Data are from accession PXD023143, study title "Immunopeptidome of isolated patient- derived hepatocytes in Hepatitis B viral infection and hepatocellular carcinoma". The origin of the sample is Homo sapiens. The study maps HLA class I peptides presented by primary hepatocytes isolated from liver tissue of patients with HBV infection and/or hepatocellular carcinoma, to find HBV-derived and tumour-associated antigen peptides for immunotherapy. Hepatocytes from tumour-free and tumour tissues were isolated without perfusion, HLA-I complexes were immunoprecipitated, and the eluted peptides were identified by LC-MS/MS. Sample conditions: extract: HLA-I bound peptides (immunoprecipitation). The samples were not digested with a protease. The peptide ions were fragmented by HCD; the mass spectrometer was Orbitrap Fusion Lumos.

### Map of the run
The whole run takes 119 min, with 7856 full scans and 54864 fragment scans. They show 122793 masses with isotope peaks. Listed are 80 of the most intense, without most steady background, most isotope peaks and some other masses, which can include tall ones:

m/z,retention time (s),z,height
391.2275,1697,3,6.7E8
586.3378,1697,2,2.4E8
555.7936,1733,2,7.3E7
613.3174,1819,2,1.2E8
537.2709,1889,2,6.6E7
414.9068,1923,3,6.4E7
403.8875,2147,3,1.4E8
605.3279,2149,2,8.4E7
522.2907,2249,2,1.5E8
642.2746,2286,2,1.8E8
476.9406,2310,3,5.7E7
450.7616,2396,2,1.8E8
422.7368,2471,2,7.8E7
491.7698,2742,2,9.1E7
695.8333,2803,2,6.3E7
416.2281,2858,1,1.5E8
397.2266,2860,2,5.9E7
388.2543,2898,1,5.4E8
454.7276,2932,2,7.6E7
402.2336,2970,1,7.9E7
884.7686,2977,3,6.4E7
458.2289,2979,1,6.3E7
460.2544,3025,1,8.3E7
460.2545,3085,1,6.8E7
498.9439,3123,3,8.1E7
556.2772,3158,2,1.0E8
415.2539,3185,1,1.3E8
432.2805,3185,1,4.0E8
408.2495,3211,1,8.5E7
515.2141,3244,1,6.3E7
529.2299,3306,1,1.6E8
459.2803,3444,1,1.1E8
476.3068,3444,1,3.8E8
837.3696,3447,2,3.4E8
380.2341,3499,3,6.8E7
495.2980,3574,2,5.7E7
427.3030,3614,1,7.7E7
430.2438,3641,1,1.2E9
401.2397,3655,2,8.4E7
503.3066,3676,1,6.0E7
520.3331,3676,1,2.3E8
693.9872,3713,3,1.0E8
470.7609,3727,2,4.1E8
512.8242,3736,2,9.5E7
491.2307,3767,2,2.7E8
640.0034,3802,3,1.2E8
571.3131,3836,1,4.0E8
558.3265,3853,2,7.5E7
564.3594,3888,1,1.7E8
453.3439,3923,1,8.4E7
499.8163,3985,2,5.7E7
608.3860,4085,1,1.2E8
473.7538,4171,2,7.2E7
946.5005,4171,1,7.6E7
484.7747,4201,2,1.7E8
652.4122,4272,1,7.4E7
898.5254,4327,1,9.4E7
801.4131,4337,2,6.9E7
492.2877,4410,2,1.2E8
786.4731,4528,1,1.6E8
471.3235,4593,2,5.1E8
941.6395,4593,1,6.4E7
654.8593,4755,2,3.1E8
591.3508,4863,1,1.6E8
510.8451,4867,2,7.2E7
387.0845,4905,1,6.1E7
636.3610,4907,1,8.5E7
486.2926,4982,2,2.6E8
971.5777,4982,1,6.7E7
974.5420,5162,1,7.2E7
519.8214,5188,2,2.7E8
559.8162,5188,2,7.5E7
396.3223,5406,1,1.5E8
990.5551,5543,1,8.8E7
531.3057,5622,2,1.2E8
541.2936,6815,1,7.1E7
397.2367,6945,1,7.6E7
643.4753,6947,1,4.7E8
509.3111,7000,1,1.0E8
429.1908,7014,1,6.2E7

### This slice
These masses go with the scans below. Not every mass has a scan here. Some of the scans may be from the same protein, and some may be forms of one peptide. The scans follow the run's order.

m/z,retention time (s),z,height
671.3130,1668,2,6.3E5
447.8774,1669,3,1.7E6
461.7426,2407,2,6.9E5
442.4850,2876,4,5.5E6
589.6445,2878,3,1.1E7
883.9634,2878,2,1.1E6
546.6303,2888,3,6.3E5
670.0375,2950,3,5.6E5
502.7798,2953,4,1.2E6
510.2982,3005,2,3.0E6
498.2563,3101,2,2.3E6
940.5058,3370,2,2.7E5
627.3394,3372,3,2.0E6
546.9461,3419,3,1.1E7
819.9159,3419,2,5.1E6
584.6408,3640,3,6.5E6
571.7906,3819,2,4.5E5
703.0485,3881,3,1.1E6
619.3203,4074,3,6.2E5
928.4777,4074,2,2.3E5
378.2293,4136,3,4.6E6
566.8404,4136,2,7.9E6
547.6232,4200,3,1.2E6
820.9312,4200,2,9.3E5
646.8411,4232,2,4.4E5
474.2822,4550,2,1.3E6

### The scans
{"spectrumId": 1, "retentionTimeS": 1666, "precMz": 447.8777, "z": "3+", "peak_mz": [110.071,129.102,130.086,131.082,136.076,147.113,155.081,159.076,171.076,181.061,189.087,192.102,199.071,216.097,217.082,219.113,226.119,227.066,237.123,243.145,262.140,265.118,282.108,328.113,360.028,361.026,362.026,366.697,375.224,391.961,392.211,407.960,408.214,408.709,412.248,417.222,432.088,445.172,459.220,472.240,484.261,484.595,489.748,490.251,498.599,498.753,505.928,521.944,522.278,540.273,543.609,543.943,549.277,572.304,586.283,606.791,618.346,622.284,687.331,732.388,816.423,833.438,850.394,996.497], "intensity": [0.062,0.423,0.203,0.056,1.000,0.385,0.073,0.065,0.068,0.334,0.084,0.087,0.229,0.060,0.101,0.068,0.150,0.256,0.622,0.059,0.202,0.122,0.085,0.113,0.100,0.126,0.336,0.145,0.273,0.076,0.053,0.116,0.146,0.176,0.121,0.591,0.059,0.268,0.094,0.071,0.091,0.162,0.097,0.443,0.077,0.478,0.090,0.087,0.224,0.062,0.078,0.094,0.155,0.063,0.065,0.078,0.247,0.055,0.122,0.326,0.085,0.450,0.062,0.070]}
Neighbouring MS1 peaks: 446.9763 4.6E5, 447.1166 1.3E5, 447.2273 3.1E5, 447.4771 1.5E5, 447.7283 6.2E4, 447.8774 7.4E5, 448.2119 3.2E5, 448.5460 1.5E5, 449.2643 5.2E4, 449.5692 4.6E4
Proposed sequence: EDTYTNKDLDK
Reliability: high, 99%
Close rivals: none found
What each peak is:
129.102  y1-18
130.086  y1-17
136.076  Y immonium
147.113  y1
216.097  internal-TN
217.082  a2
227.066  b2-18
237.123  internal-TY-28
243.145  internal-NK
262.140  y2
265.118  internal-TY
328.113  b3-18
366.697  y6^2
375.224  y3
408.214  y7-18^2
408.709  y7-17^2
417.222  y7^2
459.220  internal-TNKD
472.240  y4-18
489.748  y8-18^2
490.251  y4
498.753  y8^2
540.273  y9-18^2
549.277  y9^2
606.791  y10^2
618.346  y5
732.388  y6
833.438  y7
996.497  y8

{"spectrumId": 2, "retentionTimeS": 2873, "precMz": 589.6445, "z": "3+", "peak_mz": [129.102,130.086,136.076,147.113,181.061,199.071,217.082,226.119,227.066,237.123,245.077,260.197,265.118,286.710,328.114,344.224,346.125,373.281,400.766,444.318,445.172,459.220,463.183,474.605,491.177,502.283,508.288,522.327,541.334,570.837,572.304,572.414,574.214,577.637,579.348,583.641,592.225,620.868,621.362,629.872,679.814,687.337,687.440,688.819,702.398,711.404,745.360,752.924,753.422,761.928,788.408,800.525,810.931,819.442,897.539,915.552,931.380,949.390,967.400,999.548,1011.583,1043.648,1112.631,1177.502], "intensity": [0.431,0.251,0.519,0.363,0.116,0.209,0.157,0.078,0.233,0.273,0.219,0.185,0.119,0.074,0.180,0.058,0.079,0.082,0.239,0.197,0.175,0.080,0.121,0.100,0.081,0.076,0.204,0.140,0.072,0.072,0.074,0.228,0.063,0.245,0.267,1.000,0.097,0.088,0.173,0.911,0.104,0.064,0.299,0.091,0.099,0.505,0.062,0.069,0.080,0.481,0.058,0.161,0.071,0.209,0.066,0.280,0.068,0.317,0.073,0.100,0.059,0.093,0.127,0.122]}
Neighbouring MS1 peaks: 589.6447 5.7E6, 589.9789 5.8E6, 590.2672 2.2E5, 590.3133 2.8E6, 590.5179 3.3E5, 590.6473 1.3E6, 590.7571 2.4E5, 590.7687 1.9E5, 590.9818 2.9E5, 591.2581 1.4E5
Against scan 1, the neutral mass is about 425.30 Da heavier. Recurring here: scan 1's y1. Moved by the same mass, divided by the ion's charge: that scan's y2 to 687.440 (y6 here), y3 to 800.525 (y7 here), y4 to 915.552 (y8 here), y5 to 1043.648 (y9 here), y6^2 to 579.348 (y10^2 here).
Proposed sequence: EDTYTNKDLDKALLK
Reliability: high, 99%
Close rivals: none found
What each peak is:
129.102  y1-18
130.086  y1-17
136.076  Y immonium
147.113  y1
217.082  a2
227.066  b2-18
237.123  internal-TY-28
245.077  b2
260.197  y2
265.118  internal-TY
286.710  y5^2
328.114  b3-18
344.224  y6^2
346.125  b3
373.281  y3
400.766  y7^2
444.318  y4
459.220  internal-TNKD
474.605  y12^3
491.177  b4-18
508.288  y13^3
522.327  y9^2
570.837  y10-17^2
572.414  y5
579.348  y10^2
583.641  precursor-18^3
592.225  b5-18
620.868  y11-18^2
621.362  y11-17^2
629.872  y11^2
687.440  y6
688.819  b12-18^2
702.398  y12-18^2
711.404  y12^2
745.360  b13-18^2
752.924  y13-18^2
753.422  y13-17^2
761.928  y13^2
800.525  y7
810.931  y14-17^2
819.442  y14^2
897.539  y8-18
915.552  y8
949.390  b8-18
967.400  b8
1043.648  y9
1177.502  b10-18

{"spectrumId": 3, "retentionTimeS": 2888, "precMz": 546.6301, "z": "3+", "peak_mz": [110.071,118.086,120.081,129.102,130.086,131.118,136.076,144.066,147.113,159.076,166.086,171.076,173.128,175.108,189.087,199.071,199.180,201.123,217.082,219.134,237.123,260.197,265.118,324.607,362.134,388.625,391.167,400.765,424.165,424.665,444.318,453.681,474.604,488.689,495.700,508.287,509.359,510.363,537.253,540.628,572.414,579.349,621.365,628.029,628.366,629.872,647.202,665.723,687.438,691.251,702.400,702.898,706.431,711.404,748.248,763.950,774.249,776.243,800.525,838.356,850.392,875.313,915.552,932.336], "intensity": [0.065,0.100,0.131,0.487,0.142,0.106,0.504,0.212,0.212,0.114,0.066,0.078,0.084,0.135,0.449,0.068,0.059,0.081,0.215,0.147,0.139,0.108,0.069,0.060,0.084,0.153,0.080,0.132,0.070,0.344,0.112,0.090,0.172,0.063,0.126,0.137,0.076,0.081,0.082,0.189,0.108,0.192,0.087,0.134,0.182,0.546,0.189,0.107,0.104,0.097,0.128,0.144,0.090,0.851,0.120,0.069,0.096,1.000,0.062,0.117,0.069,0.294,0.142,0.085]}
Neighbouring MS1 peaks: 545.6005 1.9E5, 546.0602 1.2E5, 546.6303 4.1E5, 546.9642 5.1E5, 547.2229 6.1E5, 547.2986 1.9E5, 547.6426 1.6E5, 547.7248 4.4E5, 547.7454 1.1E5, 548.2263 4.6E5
Against scan 2, the neutral mass is about 129.04 Da lighter. Recurring here: that scan's y7, y7^2, y8, y10^2, y11^2, y12^2, y12^3 and y13^3. Shifted by that mass: scan 2's b3 to 217.082 (b2 here), b8 to 838.356 (b7 here).
Proposed sequence: DTYTNKDLDKALLK
Reliability: high, 99%
Close rivals: none found
What each peak is:
129.102  y1-18
130.086  y1-17
136.076  Y immonium
147.113  y1
189.087  a2
199.071  b2-18
217.082  b2
237.123  internal-TY-28
260.197  y2
265.118  internal-TY
362.134  b3-18
400.765  y7^2
444.318  y4
474.604  y12^3
508.287  y13^3
540.628  precursor-18^3
572.414  y5
579.349  y10^2
621.365  y11-17^2
629.872  y11^2
687.438  y6
702.400  y12-18^2
702.898  y12-18^2 isotope
711.404  y12^2
800.525  y7
838.356  b7
915.552  y8

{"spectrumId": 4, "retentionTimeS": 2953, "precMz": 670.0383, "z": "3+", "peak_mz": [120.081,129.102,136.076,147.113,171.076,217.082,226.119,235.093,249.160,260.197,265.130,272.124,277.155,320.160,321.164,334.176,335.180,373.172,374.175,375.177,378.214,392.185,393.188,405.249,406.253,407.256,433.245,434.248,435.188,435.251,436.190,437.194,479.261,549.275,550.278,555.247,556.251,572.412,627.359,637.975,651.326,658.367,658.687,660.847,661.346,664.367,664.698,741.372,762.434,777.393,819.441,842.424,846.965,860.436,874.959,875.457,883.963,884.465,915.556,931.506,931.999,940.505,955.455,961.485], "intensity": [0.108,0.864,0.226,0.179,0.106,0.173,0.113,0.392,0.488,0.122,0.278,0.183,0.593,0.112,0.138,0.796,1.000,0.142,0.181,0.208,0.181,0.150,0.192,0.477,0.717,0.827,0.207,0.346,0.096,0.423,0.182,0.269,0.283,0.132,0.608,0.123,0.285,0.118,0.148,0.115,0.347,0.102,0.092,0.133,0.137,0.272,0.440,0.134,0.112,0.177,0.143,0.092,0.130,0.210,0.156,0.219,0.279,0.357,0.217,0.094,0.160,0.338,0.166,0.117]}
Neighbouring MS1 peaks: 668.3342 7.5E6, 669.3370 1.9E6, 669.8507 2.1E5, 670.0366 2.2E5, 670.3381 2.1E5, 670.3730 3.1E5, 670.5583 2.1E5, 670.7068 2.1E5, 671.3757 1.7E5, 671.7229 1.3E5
Compared with scan 2, the neutral mass is about 241.18 Da heavier. The peaks in common include scan 2's y1, y2, y5, y8 and y14^2.
Proposed sequence: KLEDTYTNKDLDKALLK
Reliability: high, 99%
Close rivals: none found
What each peak is:
129.102  y1-18
136.076  Y immonium
147.113  y1
260.197  y2
572.412  y5
664.367  precursor-17^3
664.698  precursor-17^3 isotope
819.441  y14^2
874.959  b15^2
875.457  y15-17^2
883.963  y15^2
884.465  y15^2 isotope
915.556  y8
931.506  b16^2
931.999  y16-17^2
940.505  y16^2

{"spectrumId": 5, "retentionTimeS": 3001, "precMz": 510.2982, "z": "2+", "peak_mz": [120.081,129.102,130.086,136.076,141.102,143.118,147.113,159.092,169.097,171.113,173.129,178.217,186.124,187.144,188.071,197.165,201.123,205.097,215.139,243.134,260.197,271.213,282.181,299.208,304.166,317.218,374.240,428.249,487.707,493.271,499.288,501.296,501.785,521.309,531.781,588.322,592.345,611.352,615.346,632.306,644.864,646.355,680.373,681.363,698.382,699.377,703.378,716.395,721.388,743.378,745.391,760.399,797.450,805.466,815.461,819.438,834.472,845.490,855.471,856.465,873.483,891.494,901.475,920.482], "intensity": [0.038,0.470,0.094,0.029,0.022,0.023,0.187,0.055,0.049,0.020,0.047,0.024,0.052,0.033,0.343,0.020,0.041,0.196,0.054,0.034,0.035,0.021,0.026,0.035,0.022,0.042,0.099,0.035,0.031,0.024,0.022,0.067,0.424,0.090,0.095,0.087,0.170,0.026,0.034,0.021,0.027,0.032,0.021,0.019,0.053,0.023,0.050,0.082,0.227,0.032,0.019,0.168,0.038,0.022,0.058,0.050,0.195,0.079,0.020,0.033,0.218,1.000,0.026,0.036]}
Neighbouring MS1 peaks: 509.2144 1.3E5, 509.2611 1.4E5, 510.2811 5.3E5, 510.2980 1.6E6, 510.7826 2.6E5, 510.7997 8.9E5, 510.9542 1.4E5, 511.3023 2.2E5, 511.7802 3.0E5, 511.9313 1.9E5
Proposed sequence: KGLEAFGGLK
Reliability: high, 99%
Close rivals: none found
What each peak is:
120.081  F immonium
129.102  y1-18
130.086  y1-17
143.118  internal-GL-28
147.113  y1
169.097  b2-17
171.113  internal-GL
186.124  b2
205.097  internal-FG
215.139  internal-LE-28
243.134  internal-LE
260.197  y2
271.213  a3
282.181  b3-17
299.208  b3
317.218  y3
374.240  y4
428.249  b4
499.288  b5
501.296  precursor-18^2
501.785  precursor-17^2
521.309  y5
592.345  y6
646.355  b6
703.378  b7
721.388  y7
743.378  b8-17
760.399  b8
834.472  y8
845.490  a9
855.471  b9-18
873.483  b9
891.494  y9

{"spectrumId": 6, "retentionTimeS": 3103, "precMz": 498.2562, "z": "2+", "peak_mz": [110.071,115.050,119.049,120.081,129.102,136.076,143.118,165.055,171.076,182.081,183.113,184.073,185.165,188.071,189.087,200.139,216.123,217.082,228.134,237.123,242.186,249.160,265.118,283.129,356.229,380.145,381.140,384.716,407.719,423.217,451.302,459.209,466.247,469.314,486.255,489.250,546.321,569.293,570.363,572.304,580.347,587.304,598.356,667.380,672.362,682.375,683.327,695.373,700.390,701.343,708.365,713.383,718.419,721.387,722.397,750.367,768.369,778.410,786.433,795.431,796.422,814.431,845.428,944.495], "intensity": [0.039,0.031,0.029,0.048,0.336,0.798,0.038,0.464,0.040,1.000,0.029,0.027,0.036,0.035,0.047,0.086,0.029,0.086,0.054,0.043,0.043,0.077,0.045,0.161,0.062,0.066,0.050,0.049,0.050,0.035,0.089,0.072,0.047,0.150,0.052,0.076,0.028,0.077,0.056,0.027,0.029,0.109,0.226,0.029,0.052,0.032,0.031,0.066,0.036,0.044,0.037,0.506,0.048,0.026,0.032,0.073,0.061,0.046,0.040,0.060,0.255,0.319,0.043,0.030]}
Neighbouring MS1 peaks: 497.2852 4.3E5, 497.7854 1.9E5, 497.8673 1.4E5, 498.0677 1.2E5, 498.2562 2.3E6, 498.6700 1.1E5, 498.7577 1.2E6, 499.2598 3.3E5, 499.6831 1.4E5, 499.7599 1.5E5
Proposed sequence: GGLKLEDTY
Reliability: high, 99%
Close rivals: none found
What each peak is:
115.050  b2
136.076  Y immonium
182.081  y1
189.087  internal-DT-28
200.139  a3
217.082  internal-DT
228.134  b3
242.186  internal-LK
265.118  y2-18
283.129  y2
356.229  b4
380.145  y3-18
407.719  b8^2
451.302  b5-18
459.209  internal-LEDT
469.314  b5
486.255  internal-KLED
489.250  precursor-18^2
570.363  a6
580.347  b6-18
598.356  b6
695.373  b7-18
713.383  b7
750.367  y6-18
786.433  a8
796.422  b8-18
814.431  b8

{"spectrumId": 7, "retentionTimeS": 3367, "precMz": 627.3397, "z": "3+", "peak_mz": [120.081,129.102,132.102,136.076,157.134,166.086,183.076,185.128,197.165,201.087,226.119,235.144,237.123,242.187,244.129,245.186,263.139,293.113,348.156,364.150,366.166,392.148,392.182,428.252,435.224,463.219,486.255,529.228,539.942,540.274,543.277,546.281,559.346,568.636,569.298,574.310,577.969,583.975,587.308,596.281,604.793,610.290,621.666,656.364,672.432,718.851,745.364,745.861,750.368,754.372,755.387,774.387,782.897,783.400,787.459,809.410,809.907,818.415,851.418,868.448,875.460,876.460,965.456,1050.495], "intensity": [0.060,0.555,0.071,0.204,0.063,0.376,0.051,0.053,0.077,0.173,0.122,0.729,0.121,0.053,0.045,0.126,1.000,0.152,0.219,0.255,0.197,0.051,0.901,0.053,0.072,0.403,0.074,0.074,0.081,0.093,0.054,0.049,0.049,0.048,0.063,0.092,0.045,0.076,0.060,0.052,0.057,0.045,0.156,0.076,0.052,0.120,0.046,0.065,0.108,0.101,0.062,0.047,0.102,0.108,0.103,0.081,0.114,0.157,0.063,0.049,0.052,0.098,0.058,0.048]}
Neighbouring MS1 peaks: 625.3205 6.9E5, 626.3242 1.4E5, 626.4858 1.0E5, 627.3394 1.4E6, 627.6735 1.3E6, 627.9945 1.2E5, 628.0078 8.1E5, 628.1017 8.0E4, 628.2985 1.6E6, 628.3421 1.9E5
Relative to scan 4, the neutral mass is about 128.10 Da lighter. Shifted by that mass, divided by the ion's charge: that scan's y2 to 132.102 (y1 here), y8 to 787.459 (y7 here), y14^2 to 755.387 (y13^2 here), y16^2 to 876.460 (y15^2 here).
Proposed sequence: KLEDTYTNKDLDKALL
Reliability: high, 99%
Close rivals: none found
What each peak is:
132.102  y1
136.076  Y immonium
242.187  b2
245.186  y2
348.156  internal-TYT-18
366.166  internal-TYT
428.252  internal-LDKA
486.255  b4
559.346  y5
569.298  b5-18
587.308  b5
596.281  b10-17^2
604.793  b10^2
621.666  precursor-17^3
672.432  y6
718.851  b12^2
750.368  b6
755.387  y13^2
774.387  b13-17^2
782.897  b13^2
783.400  b13^2 isotope
787.459  y7
809.410  b14-18^2
809.907  b14-17^2
818.415  b14^2
851.418  b7
876.460  y15^2
965.456  b8

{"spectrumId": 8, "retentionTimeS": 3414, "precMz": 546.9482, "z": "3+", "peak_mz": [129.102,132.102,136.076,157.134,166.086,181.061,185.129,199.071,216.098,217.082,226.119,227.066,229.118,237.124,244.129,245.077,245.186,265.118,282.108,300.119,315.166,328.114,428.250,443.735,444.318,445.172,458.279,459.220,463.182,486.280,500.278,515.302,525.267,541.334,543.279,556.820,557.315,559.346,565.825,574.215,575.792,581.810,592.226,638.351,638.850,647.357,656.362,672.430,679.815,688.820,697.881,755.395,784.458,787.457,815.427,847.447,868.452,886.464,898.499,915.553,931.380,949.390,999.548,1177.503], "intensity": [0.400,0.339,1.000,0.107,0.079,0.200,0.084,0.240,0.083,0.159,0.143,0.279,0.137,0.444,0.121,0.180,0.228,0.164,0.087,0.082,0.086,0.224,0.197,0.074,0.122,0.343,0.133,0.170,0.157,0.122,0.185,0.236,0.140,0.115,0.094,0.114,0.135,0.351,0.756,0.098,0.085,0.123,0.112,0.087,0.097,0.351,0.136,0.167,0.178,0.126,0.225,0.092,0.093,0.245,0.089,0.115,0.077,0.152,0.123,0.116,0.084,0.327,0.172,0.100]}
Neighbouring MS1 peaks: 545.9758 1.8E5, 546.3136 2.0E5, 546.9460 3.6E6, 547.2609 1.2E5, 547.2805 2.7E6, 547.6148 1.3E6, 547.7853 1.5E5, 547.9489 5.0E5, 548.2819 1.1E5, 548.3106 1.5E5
Compared with scan 2, the neutral mass is about 128.09 Da lighter. The peaks in common include that scan's b2. Shifted by that mass: scan 2's y3 to 245.186 (y2 here), y5 to 444.318 (y4 here), y6 to 559.346 (y5 here), y7 to 672.430 (y6 here), y8 to 787.457 (y7 here).
Proposed sequence: EDTYTNKDLDKALL
Reliability: high, 99%
Close rivals: none found
What each peak is:
132.102  y1
136.076  Y immonium
157.134  internal-AL-28
185.129  internal-AL
216.098  internal-TN
217.082  a2
227.066  b2-18
229.118  internal-DL
237.124  internal-TY-28
244.129  internal-KD
245.077  b2
245.186  y2
265.118  internal-TY
315.166  internal-DKA
328.114  b3-18
428.250  internal-LDKA
444.318  y4
458.279  y8^2
459.220  internal-TNKD
515.302  y9^2
541.334  y5-18
556.820  y10-18^2
557.315  y10-17^2
559.346  y5
565.825  y10^2
592.226  b5-18
638.351  y11-18^2
638.850  y11-17^2
647.357  y11^2
672.430  y6
688.820  b12-18^2
697.881  y12^2
755.395  y13^2
787.457  y7
915.553  y8
949.390  b8-18
1177.503  b10-18

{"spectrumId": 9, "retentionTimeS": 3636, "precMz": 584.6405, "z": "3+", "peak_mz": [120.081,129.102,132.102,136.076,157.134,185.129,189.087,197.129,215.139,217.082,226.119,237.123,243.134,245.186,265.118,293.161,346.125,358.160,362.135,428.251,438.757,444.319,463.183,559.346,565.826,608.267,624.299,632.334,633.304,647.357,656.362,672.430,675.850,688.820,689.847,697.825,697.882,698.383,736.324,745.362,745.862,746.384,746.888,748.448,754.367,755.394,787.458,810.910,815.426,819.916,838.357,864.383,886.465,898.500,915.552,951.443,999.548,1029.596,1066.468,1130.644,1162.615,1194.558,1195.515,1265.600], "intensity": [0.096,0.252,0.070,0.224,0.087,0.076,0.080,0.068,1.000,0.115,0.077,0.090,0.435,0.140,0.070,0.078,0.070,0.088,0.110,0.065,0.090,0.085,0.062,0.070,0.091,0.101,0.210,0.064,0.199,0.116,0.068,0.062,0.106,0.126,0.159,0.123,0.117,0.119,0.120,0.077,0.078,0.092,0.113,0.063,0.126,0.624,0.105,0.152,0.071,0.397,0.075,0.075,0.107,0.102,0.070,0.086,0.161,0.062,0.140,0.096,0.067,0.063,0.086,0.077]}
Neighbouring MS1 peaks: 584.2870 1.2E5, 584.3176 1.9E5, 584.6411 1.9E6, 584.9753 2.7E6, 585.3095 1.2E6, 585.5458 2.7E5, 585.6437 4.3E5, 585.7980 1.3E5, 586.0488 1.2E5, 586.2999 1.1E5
Compared with scan 8, the neutral mass is about 113.08 Da heavier. Recurring here: that scan's y5, y6, y7, y8, y10^2, y11^2, y12^2 and y13^2. Moved by the same mass: scan 8's b2 to 358.160 (b3 here).
Proposed sequence: LEDTYTNKDLDKALL
Reliability: high, 99%
Close rivals: none found
What each peak is:
132.102  y1
136.076  Y immonium
157.134  internal-AL-28
185.129  internal-AL
189.087  internal-DT-28
215.139  a2
217.082  internal-DT
237.123  internal-TY-28
243.134  b2
245.186  y2
265.118  internal-TY
346.125  internal-EDT
358.160  b3
428.251  internal-LDKA
444.319  y4
559.346  y5
565.826  y10^2
647.357  y11^2
672.430  y6
697.882  y12^2
698.383  y12^2 isotope
745.362  b13-18^2
745.862  b13-17^2
746.384  y13-18^2
746.888  y13-17^2
754.367  b13^2
755.394  y13^2
787.458  y7
810.910  b14^2
819.916  y14^2
915.552  y8
1029.596  y9
1130.644  y10

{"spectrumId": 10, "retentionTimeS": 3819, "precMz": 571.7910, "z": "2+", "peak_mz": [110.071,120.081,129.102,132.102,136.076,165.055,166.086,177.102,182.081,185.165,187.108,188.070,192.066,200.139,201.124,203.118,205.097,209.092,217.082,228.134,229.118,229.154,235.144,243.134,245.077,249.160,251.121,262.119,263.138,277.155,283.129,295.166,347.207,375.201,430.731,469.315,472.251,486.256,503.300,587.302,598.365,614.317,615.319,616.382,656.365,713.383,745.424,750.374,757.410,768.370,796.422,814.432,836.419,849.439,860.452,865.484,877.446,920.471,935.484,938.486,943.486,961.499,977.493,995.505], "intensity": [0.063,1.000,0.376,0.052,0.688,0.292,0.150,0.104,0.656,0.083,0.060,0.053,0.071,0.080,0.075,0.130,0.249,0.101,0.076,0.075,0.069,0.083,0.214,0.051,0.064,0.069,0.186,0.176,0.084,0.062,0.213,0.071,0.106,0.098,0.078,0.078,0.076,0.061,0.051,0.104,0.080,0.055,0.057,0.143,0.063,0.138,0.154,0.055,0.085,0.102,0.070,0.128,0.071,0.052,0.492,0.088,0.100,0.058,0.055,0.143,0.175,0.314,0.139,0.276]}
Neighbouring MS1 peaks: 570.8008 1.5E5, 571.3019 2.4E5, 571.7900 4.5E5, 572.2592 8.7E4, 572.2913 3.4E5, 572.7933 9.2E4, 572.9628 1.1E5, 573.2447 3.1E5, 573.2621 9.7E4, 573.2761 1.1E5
Relative to scan 6, the neutral mass is about 147.07 Da heavier. Recurring here: scan 6's y1 and y2. Shifted by that mass: that scan's b2 to 262.119 (b3 here), b3 to 375.201 (b4 here), b4 to 503.300 (b5 here), b5 to 616.382 (b6 here), b6 to 745.424 (b7 here).
Proposed sequence: FGGLKLEDTY
Reliability: high, 99%
Close rivals: none found
What each peak is:
120.081  F immonium
136.076  Y immonium
177.102  a2
182.081  y1
205.097  b2
217.082  internal-DT
228.134  internal-GGL
243.134  internal-LE
245.077  internal-ED
262.119  b3
283.129  y2
347.207  a4
375.201  b4
430.731  b8^2
472.251  b9-18^2
486.256  internal-KLED
503.300  b5
616.382  b6
745.424  b7
750.374  y6-18
860.452  b8
920.471  y8-18
938.486  y8
943.486  b9-18
961.499  b9
977.493  y9-18
995.505  y9

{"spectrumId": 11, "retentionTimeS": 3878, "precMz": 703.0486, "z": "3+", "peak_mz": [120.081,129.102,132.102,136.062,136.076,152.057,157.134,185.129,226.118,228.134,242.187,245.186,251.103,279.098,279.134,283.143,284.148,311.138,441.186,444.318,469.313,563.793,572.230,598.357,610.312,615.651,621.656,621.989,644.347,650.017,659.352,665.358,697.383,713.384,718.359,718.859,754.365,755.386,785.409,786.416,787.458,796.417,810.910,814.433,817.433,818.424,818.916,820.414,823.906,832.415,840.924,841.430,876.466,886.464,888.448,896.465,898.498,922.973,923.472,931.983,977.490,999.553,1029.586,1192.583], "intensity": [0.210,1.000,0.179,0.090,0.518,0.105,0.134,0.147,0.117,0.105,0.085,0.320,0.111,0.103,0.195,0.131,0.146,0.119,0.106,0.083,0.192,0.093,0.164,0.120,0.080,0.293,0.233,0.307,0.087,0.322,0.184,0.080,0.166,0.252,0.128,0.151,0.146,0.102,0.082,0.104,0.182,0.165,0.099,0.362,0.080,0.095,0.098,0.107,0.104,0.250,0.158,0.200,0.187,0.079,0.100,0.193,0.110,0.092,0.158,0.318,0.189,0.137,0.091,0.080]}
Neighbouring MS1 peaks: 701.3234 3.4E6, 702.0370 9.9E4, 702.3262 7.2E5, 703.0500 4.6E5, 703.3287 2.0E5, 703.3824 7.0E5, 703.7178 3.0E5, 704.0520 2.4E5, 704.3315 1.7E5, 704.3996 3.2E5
Relative to scan 7, this peptide measures about 227.13 Da heavier. Shared peaks include that scan's y1, y2, y7, y13^2 and y15^2. Moved by the same mass: scan 7's b2 to 469.313 (b5 here), b4 to 713.384 (b7 here), b5 to 814.433 (b8 here), b6 to 977.490 (b9 here), b8 to 1192.583 (b11 here).
Proposed sequence: GGLKLEDTYTNKDLDKALL
Reliability: high, 99%
Close rivals: none found
What each peak is:
132.102  y1
136.076  Y immonium
157.134  internal-AL-28
185.129  internal-AL
228.134  b3
242.187  internal-LK
245.186  y2
444.318  y4
469.313  b5
598.357  b6
713.384  b7
718.359  b13^2
718.859  b13^2 isotope
755.386  y13^2
787.458  y7
796.417  b8-18
810.910  y14-18^2
814.433  b8
823.906  b15-17^2
832.415  b15^2
876.466  y15^2
896.465  b16^2
922.973  b17-18^2
923.472  b17-17^2
931.983  b17^2
977.490  b9
1029.586  y9
1192.583  b11

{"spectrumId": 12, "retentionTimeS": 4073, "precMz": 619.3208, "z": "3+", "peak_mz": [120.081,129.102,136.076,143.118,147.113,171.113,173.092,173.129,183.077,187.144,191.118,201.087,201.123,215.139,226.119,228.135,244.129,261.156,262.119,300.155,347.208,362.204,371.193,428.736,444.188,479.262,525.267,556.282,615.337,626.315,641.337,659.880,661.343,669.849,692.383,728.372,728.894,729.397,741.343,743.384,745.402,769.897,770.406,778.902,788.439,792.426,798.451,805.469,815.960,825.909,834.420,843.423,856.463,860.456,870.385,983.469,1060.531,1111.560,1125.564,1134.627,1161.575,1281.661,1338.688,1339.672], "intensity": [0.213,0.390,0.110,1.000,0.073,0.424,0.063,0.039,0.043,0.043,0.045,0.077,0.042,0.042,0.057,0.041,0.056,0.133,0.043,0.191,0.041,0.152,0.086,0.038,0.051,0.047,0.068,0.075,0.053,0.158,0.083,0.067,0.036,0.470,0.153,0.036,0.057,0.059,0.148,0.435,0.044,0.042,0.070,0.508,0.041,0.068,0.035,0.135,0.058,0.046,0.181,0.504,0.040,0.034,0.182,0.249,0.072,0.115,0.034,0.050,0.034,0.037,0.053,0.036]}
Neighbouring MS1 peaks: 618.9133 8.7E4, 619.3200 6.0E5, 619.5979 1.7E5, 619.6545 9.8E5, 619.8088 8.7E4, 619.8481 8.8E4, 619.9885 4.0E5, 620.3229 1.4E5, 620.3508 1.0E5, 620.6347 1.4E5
Proposed sequence: GLEAFGGLKLEDTYTNK
Reliability: high, 99%
Close rivals: none found
What each peak is:
120.081  F immonium
129.102  y1-18
136.076  Y immonium
143.118  a2
147.113  y1
171.113  b2
173.092  y3-17^2
183.077  internal-EA-18
201.087  internal-EA
228.135  internal-GGL
244.129  y2-17
261.156  y2
262.119  internal-FGG
300.155  b3
362.204  y3
371.193  b4
428.736  b9-17^2
525.267  y4
556.282  y9^2
626.315  y5
641.337  y11^2
669.849  y12^2
741.343  y6
743.384  y13^2
769.897  y14-18^2
778.902  y14^2
834.420  y15-18^2
843.423  y15^2
856.463  b9-17
870.385  y7
983.469  y8
1111.560  y9
1281.661  y11
1338.688  y12

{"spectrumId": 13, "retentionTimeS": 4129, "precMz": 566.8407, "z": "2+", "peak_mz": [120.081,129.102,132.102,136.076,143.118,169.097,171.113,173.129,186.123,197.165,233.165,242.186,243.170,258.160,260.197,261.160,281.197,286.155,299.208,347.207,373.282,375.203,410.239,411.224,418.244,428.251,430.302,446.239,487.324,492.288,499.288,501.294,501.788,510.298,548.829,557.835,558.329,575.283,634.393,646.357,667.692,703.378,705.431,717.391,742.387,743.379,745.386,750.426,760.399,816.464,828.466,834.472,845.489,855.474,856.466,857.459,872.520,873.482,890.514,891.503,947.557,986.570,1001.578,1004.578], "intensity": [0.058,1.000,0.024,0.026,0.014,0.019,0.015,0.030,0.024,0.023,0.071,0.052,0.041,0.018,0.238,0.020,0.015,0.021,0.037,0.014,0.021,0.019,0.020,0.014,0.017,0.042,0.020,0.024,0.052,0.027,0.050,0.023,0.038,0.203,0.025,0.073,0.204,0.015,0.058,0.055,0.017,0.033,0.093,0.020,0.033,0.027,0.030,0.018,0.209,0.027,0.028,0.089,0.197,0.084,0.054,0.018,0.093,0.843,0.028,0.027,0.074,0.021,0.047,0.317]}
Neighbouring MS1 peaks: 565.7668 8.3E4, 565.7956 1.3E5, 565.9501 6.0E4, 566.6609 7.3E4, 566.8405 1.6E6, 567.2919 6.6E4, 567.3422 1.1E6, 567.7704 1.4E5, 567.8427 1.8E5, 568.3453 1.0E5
Compared with scan 5, the neutral mass is about 113.08 Da heavier. The peaks in common include scan 5's b2, b3, b4, b5, b6, b7, b8 and b9. Shifted by that mass: scan 5's y1 to 260.197 (y2 here), y2 to 373.282 (y3 here), y3 to 430.302 (y4 here), y4 to 487.324 (y5 here), y5 to 634.393 (y6 here).
Proposed sequence: KGLEAFGGLKL
Reliability: high, 99%
Close rivals: none found
What each peak is:
120.081  F immonium
132.102  y1
143.118  internal-GL-28
169.097  b2-17
171.113  internal-GL
186.123  b2
242.186  y2-18
243.170  y2-17
260.197  y2
281.197  b3-18
299.208  b3
373.282  y3
375.203  internal-FGGL
410.239  b4-18
411.224  b4-17
428.251  b4
430.302  y4
487.324  y5
492.288  b10-18^2
499.288  b5
501.294  b10^2
557.835  precursor-18^2
558.329  precursor-17^2
634.393  y6
646.357  b6
703.378  b7
705.431  y7
742.387  b8-18
743.379  b8-17
760.399  b8
816.464  y8-18
834.472  y8
845.489  a9
855.474  b9-18
873.482  b9
947.557  y9
986.570  y10-18
1001.578  b10
1004.578  y10

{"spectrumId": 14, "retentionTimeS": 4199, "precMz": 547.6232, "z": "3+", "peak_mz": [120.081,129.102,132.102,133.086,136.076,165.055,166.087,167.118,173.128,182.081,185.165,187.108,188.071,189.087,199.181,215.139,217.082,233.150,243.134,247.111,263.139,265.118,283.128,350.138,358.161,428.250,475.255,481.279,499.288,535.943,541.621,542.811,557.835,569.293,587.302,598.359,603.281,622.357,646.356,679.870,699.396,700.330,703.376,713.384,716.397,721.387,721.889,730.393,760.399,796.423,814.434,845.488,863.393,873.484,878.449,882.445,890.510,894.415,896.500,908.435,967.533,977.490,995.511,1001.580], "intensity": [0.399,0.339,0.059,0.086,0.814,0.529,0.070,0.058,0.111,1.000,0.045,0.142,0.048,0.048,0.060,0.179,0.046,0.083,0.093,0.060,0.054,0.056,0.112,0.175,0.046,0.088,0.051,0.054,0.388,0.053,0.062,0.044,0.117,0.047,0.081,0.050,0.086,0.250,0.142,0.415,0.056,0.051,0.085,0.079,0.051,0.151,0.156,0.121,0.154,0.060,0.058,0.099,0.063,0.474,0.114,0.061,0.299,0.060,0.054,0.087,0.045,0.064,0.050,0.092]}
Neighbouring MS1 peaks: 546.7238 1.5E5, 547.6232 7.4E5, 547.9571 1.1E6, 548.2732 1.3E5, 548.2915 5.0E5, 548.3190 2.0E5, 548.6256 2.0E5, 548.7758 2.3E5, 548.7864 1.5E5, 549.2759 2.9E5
Relative to scan 10, the neutral mass is about 498.28 Da heavier. Shared peaks include scan 10's y1, y2 and y9. Shifted by that mass, divided by the ion's charge: scan 10's b2 to 703.376 (b7 here), b3 to 760.399 (b8 here), b4 to 873.484 (b9 here), b5 to 1001.580 (b10 here), b8^2 to 679.870 (b13^2 here).
Proposed sequence: KGLEAFGGLKLEDTY
Reliability: high, 99%
Close rivals: none found
What each peak is:
120.081  F immonium
136.076  Y immonium
182.081  y1
189.087  internal-DT-28
215.139  internal-LE-28
217.082  internal-DT
243.134  internal-LE
265.118  y2-18
283.128  y2
358.161  internal-LED
428.250  b4
481.279  b5-18
499.288  b5
541.621  precursor-18^3
557.835  b11^2
622.357  b12^2
646.356  b6
679.870  b13^2
703.376  b7
721.387  b14-18^2
721.889  b14-18^2 isotope
730.393  b14^2
760.399  b8
845.488  a9
873.484  b9
977.490  y9-18
995.511  y9
1001.580  b10

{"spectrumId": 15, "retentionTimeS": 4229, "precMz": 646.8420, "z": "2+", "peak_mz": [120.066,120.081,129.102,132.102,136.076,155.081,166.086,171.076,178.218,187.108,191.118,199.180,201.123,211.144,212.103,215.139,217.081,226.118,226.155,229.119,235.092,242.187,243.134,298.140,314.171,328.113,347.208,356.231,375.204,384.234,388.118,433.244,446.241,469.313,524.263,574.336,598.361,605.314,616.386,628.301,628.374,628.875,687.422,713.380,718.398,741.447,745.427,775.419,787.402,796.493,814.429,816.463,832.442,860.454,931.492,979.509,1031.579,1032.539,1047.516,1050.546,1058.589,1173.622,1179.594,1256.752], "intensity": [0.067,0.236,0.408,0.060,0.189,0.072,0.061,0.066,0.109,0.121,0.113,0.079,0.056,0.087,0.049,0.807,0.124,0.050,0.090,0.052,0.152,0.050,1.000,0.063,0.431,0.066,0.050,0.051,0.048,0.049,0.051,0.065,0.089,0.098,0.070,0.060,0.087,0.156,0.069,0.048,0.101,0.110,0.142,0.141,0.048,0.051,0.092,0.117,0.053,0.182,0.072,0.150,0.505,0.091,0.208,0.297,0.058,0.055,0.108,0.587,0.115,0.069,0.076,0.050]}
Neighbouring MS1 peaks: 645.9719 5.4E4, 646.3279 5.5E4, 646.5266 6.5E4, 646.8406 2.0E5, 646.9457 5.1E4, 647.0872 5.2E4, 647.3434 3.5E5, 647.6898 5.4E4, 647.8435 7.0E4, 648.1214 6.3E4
Proposed sequence: LEAFGGLKLEDT
Reliability: high, 99%
Close rivals: none found
What each peak is:
120.066  y1
120.081  F immonium
215.139  a2
217.081  y2-18
235.092  y2
242.187  internal-LK
243.134  b2
314.171  b3
356.231  internal-GGLK
375.204  internal-FGGL
605.314  y5
718.398  y6
775.419  y7
814.429  y8-18
816.463  b8
832.442  y8
979.509  y9
1032.539  y10-18
1050.546  y10
1058.589  b10
1173.622  b11
1179.594  y11

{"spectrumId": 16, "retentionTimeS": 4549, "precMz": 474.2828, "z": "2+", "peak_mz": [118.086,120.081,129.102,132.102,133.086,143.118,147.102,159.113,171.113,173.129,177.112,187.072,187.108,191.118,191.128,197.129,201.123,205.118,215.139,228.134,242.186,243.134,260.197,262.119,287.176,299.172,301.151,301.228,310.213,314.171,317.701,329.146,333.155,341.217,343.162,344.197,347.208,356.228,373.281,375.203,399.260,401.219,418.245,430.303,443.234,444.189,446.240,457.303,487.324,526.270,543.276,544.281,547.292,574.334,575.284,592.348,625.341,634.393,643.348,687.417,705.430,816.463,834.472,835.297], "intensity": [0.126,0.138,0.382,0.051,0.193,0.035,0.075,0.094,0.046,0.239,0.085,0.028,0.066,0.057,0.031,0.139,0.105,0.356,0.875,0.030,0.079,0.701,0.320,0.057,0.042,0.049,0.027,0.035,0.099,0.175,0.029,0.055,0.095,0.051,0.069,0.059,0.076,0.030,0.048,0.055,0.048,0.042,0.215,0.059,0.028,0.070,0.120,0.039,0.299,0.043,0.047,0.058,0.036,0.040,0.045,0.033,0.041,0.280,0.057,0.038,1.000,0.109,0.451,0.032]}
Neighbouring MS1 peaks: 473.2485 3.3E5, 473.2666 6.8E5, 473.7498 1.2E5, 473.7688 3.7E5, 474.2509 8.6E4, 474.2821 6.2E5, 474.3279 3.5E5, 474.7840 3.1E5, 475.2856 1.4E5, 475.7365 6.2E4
Relative to scan 13, the neutral mass is about 185.12 Da lighter. The peaks in common include that scan's y1, y2, y3, y4, y5, y6, y7 and y8. Shifted by that mass: scan 13's b4 to 243.134 (b2 here), b5 to 314.171 (b3 here), b8 to 575.284 (b6 here), b10 to 816.463 (b8 here).
Proposed sequence: LEAFGGLKL
Reliability: high, 99%
Close rivals: none found
What each peak is:
120.081  F immonium
132.102  y1
143.118  internal-GL-28
171.113  internal-GL
215.139  a2
228.134  internal-GGL
242.186  y2-18
243.134  b2
260.197  y2
262.119  internal-FGG
314.171  b3
317.701  y6^2
333.155  internal-AFGG
356.228  internal-GGLK
373.281  y3
375.203  internal-FGGL
430.303  y4
443.234  b4-18
487.324  y5
547.292  a6
575.284  b6
634.393  y6
705.430  y7
816.463  b8
834.472  y8

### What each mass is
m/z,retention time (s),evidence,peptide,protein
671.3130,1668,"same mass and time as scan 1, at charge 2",EDTYTNKDLDK,HMGCS2
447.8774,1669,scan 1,EDTYTNKDLDK,HMGCS2
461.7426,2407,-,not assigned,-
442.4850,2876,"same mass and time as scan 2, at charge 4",EDTYTNKDLDKALLK,HMGCS2
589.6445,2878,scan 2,EDTYTNKDLDKALLK,HMGCS2
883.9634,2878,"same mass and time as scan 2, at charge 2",EDTYTNKDLDKALLK,HMGCS2
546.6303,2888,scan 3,DTYTNKDLDKALLK,HMGCS2
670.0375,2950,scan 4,KLEDTYTNKDLDKALLK,HMGCS2
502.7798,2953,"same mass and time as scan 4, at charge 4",KLEDTYTNKDLDKALLK,HMGCS2
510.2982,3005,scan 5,KGLEAFGGLK,HMGCS2
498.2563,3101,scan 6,GGLKLEDTY,HMGCS2
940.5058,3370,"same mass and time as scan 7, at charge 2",KLEDTYTNKDLDKALL,HMGCS2
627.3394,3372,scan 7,KLEDTYTNKDLDKALL,HMGCS2
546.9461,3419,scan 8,EDTYTNKDLDKALL,HMGCS2
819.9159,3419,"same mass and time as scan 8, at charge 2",EDTYTNKDLDKALL,HMGCS2
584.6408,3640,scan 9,LEDTYTNKDLDKALL,HMGCS2
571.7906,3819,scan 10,FGGLKLEDTY,HMGCS2
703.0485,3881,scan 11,GGLKLEDTYTNKDLDKALL,HMGCS2
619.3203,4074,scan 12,GLEAFGGLKLEDTYTNK,HMGCS2
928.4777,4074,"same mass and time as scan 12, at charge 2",GLEAFGGLKLEDTYTNK,HMGCS2
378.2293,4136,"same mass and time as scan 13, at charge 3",KGLEAFGGLKL,HMGCS2
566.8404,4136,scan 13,KGLEAFGGLKL,HMGCS2
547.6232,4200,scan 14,KGLEAFGGLKLEDTY,HMGCS2
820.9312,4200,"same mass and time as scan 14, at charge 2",KGLEAFGGLKLEDTY,HMGCS2
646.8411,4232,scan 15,LEAFGGLKLEDT,HMGCS2
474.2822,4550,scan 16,LEAFGGLKL,HMGCS2

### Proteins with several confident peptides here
- Scans 1, 2, 3, 4, 5, 6, 7, 8, 9, 10, 11, 12, 13, 14, 15 and 16: 16 peptides of Hydroxymethylglutaryl-CoA synthase, mitochondrial (HMGCS2, P54868). These scans cover residues 333-358 of its 508 residues.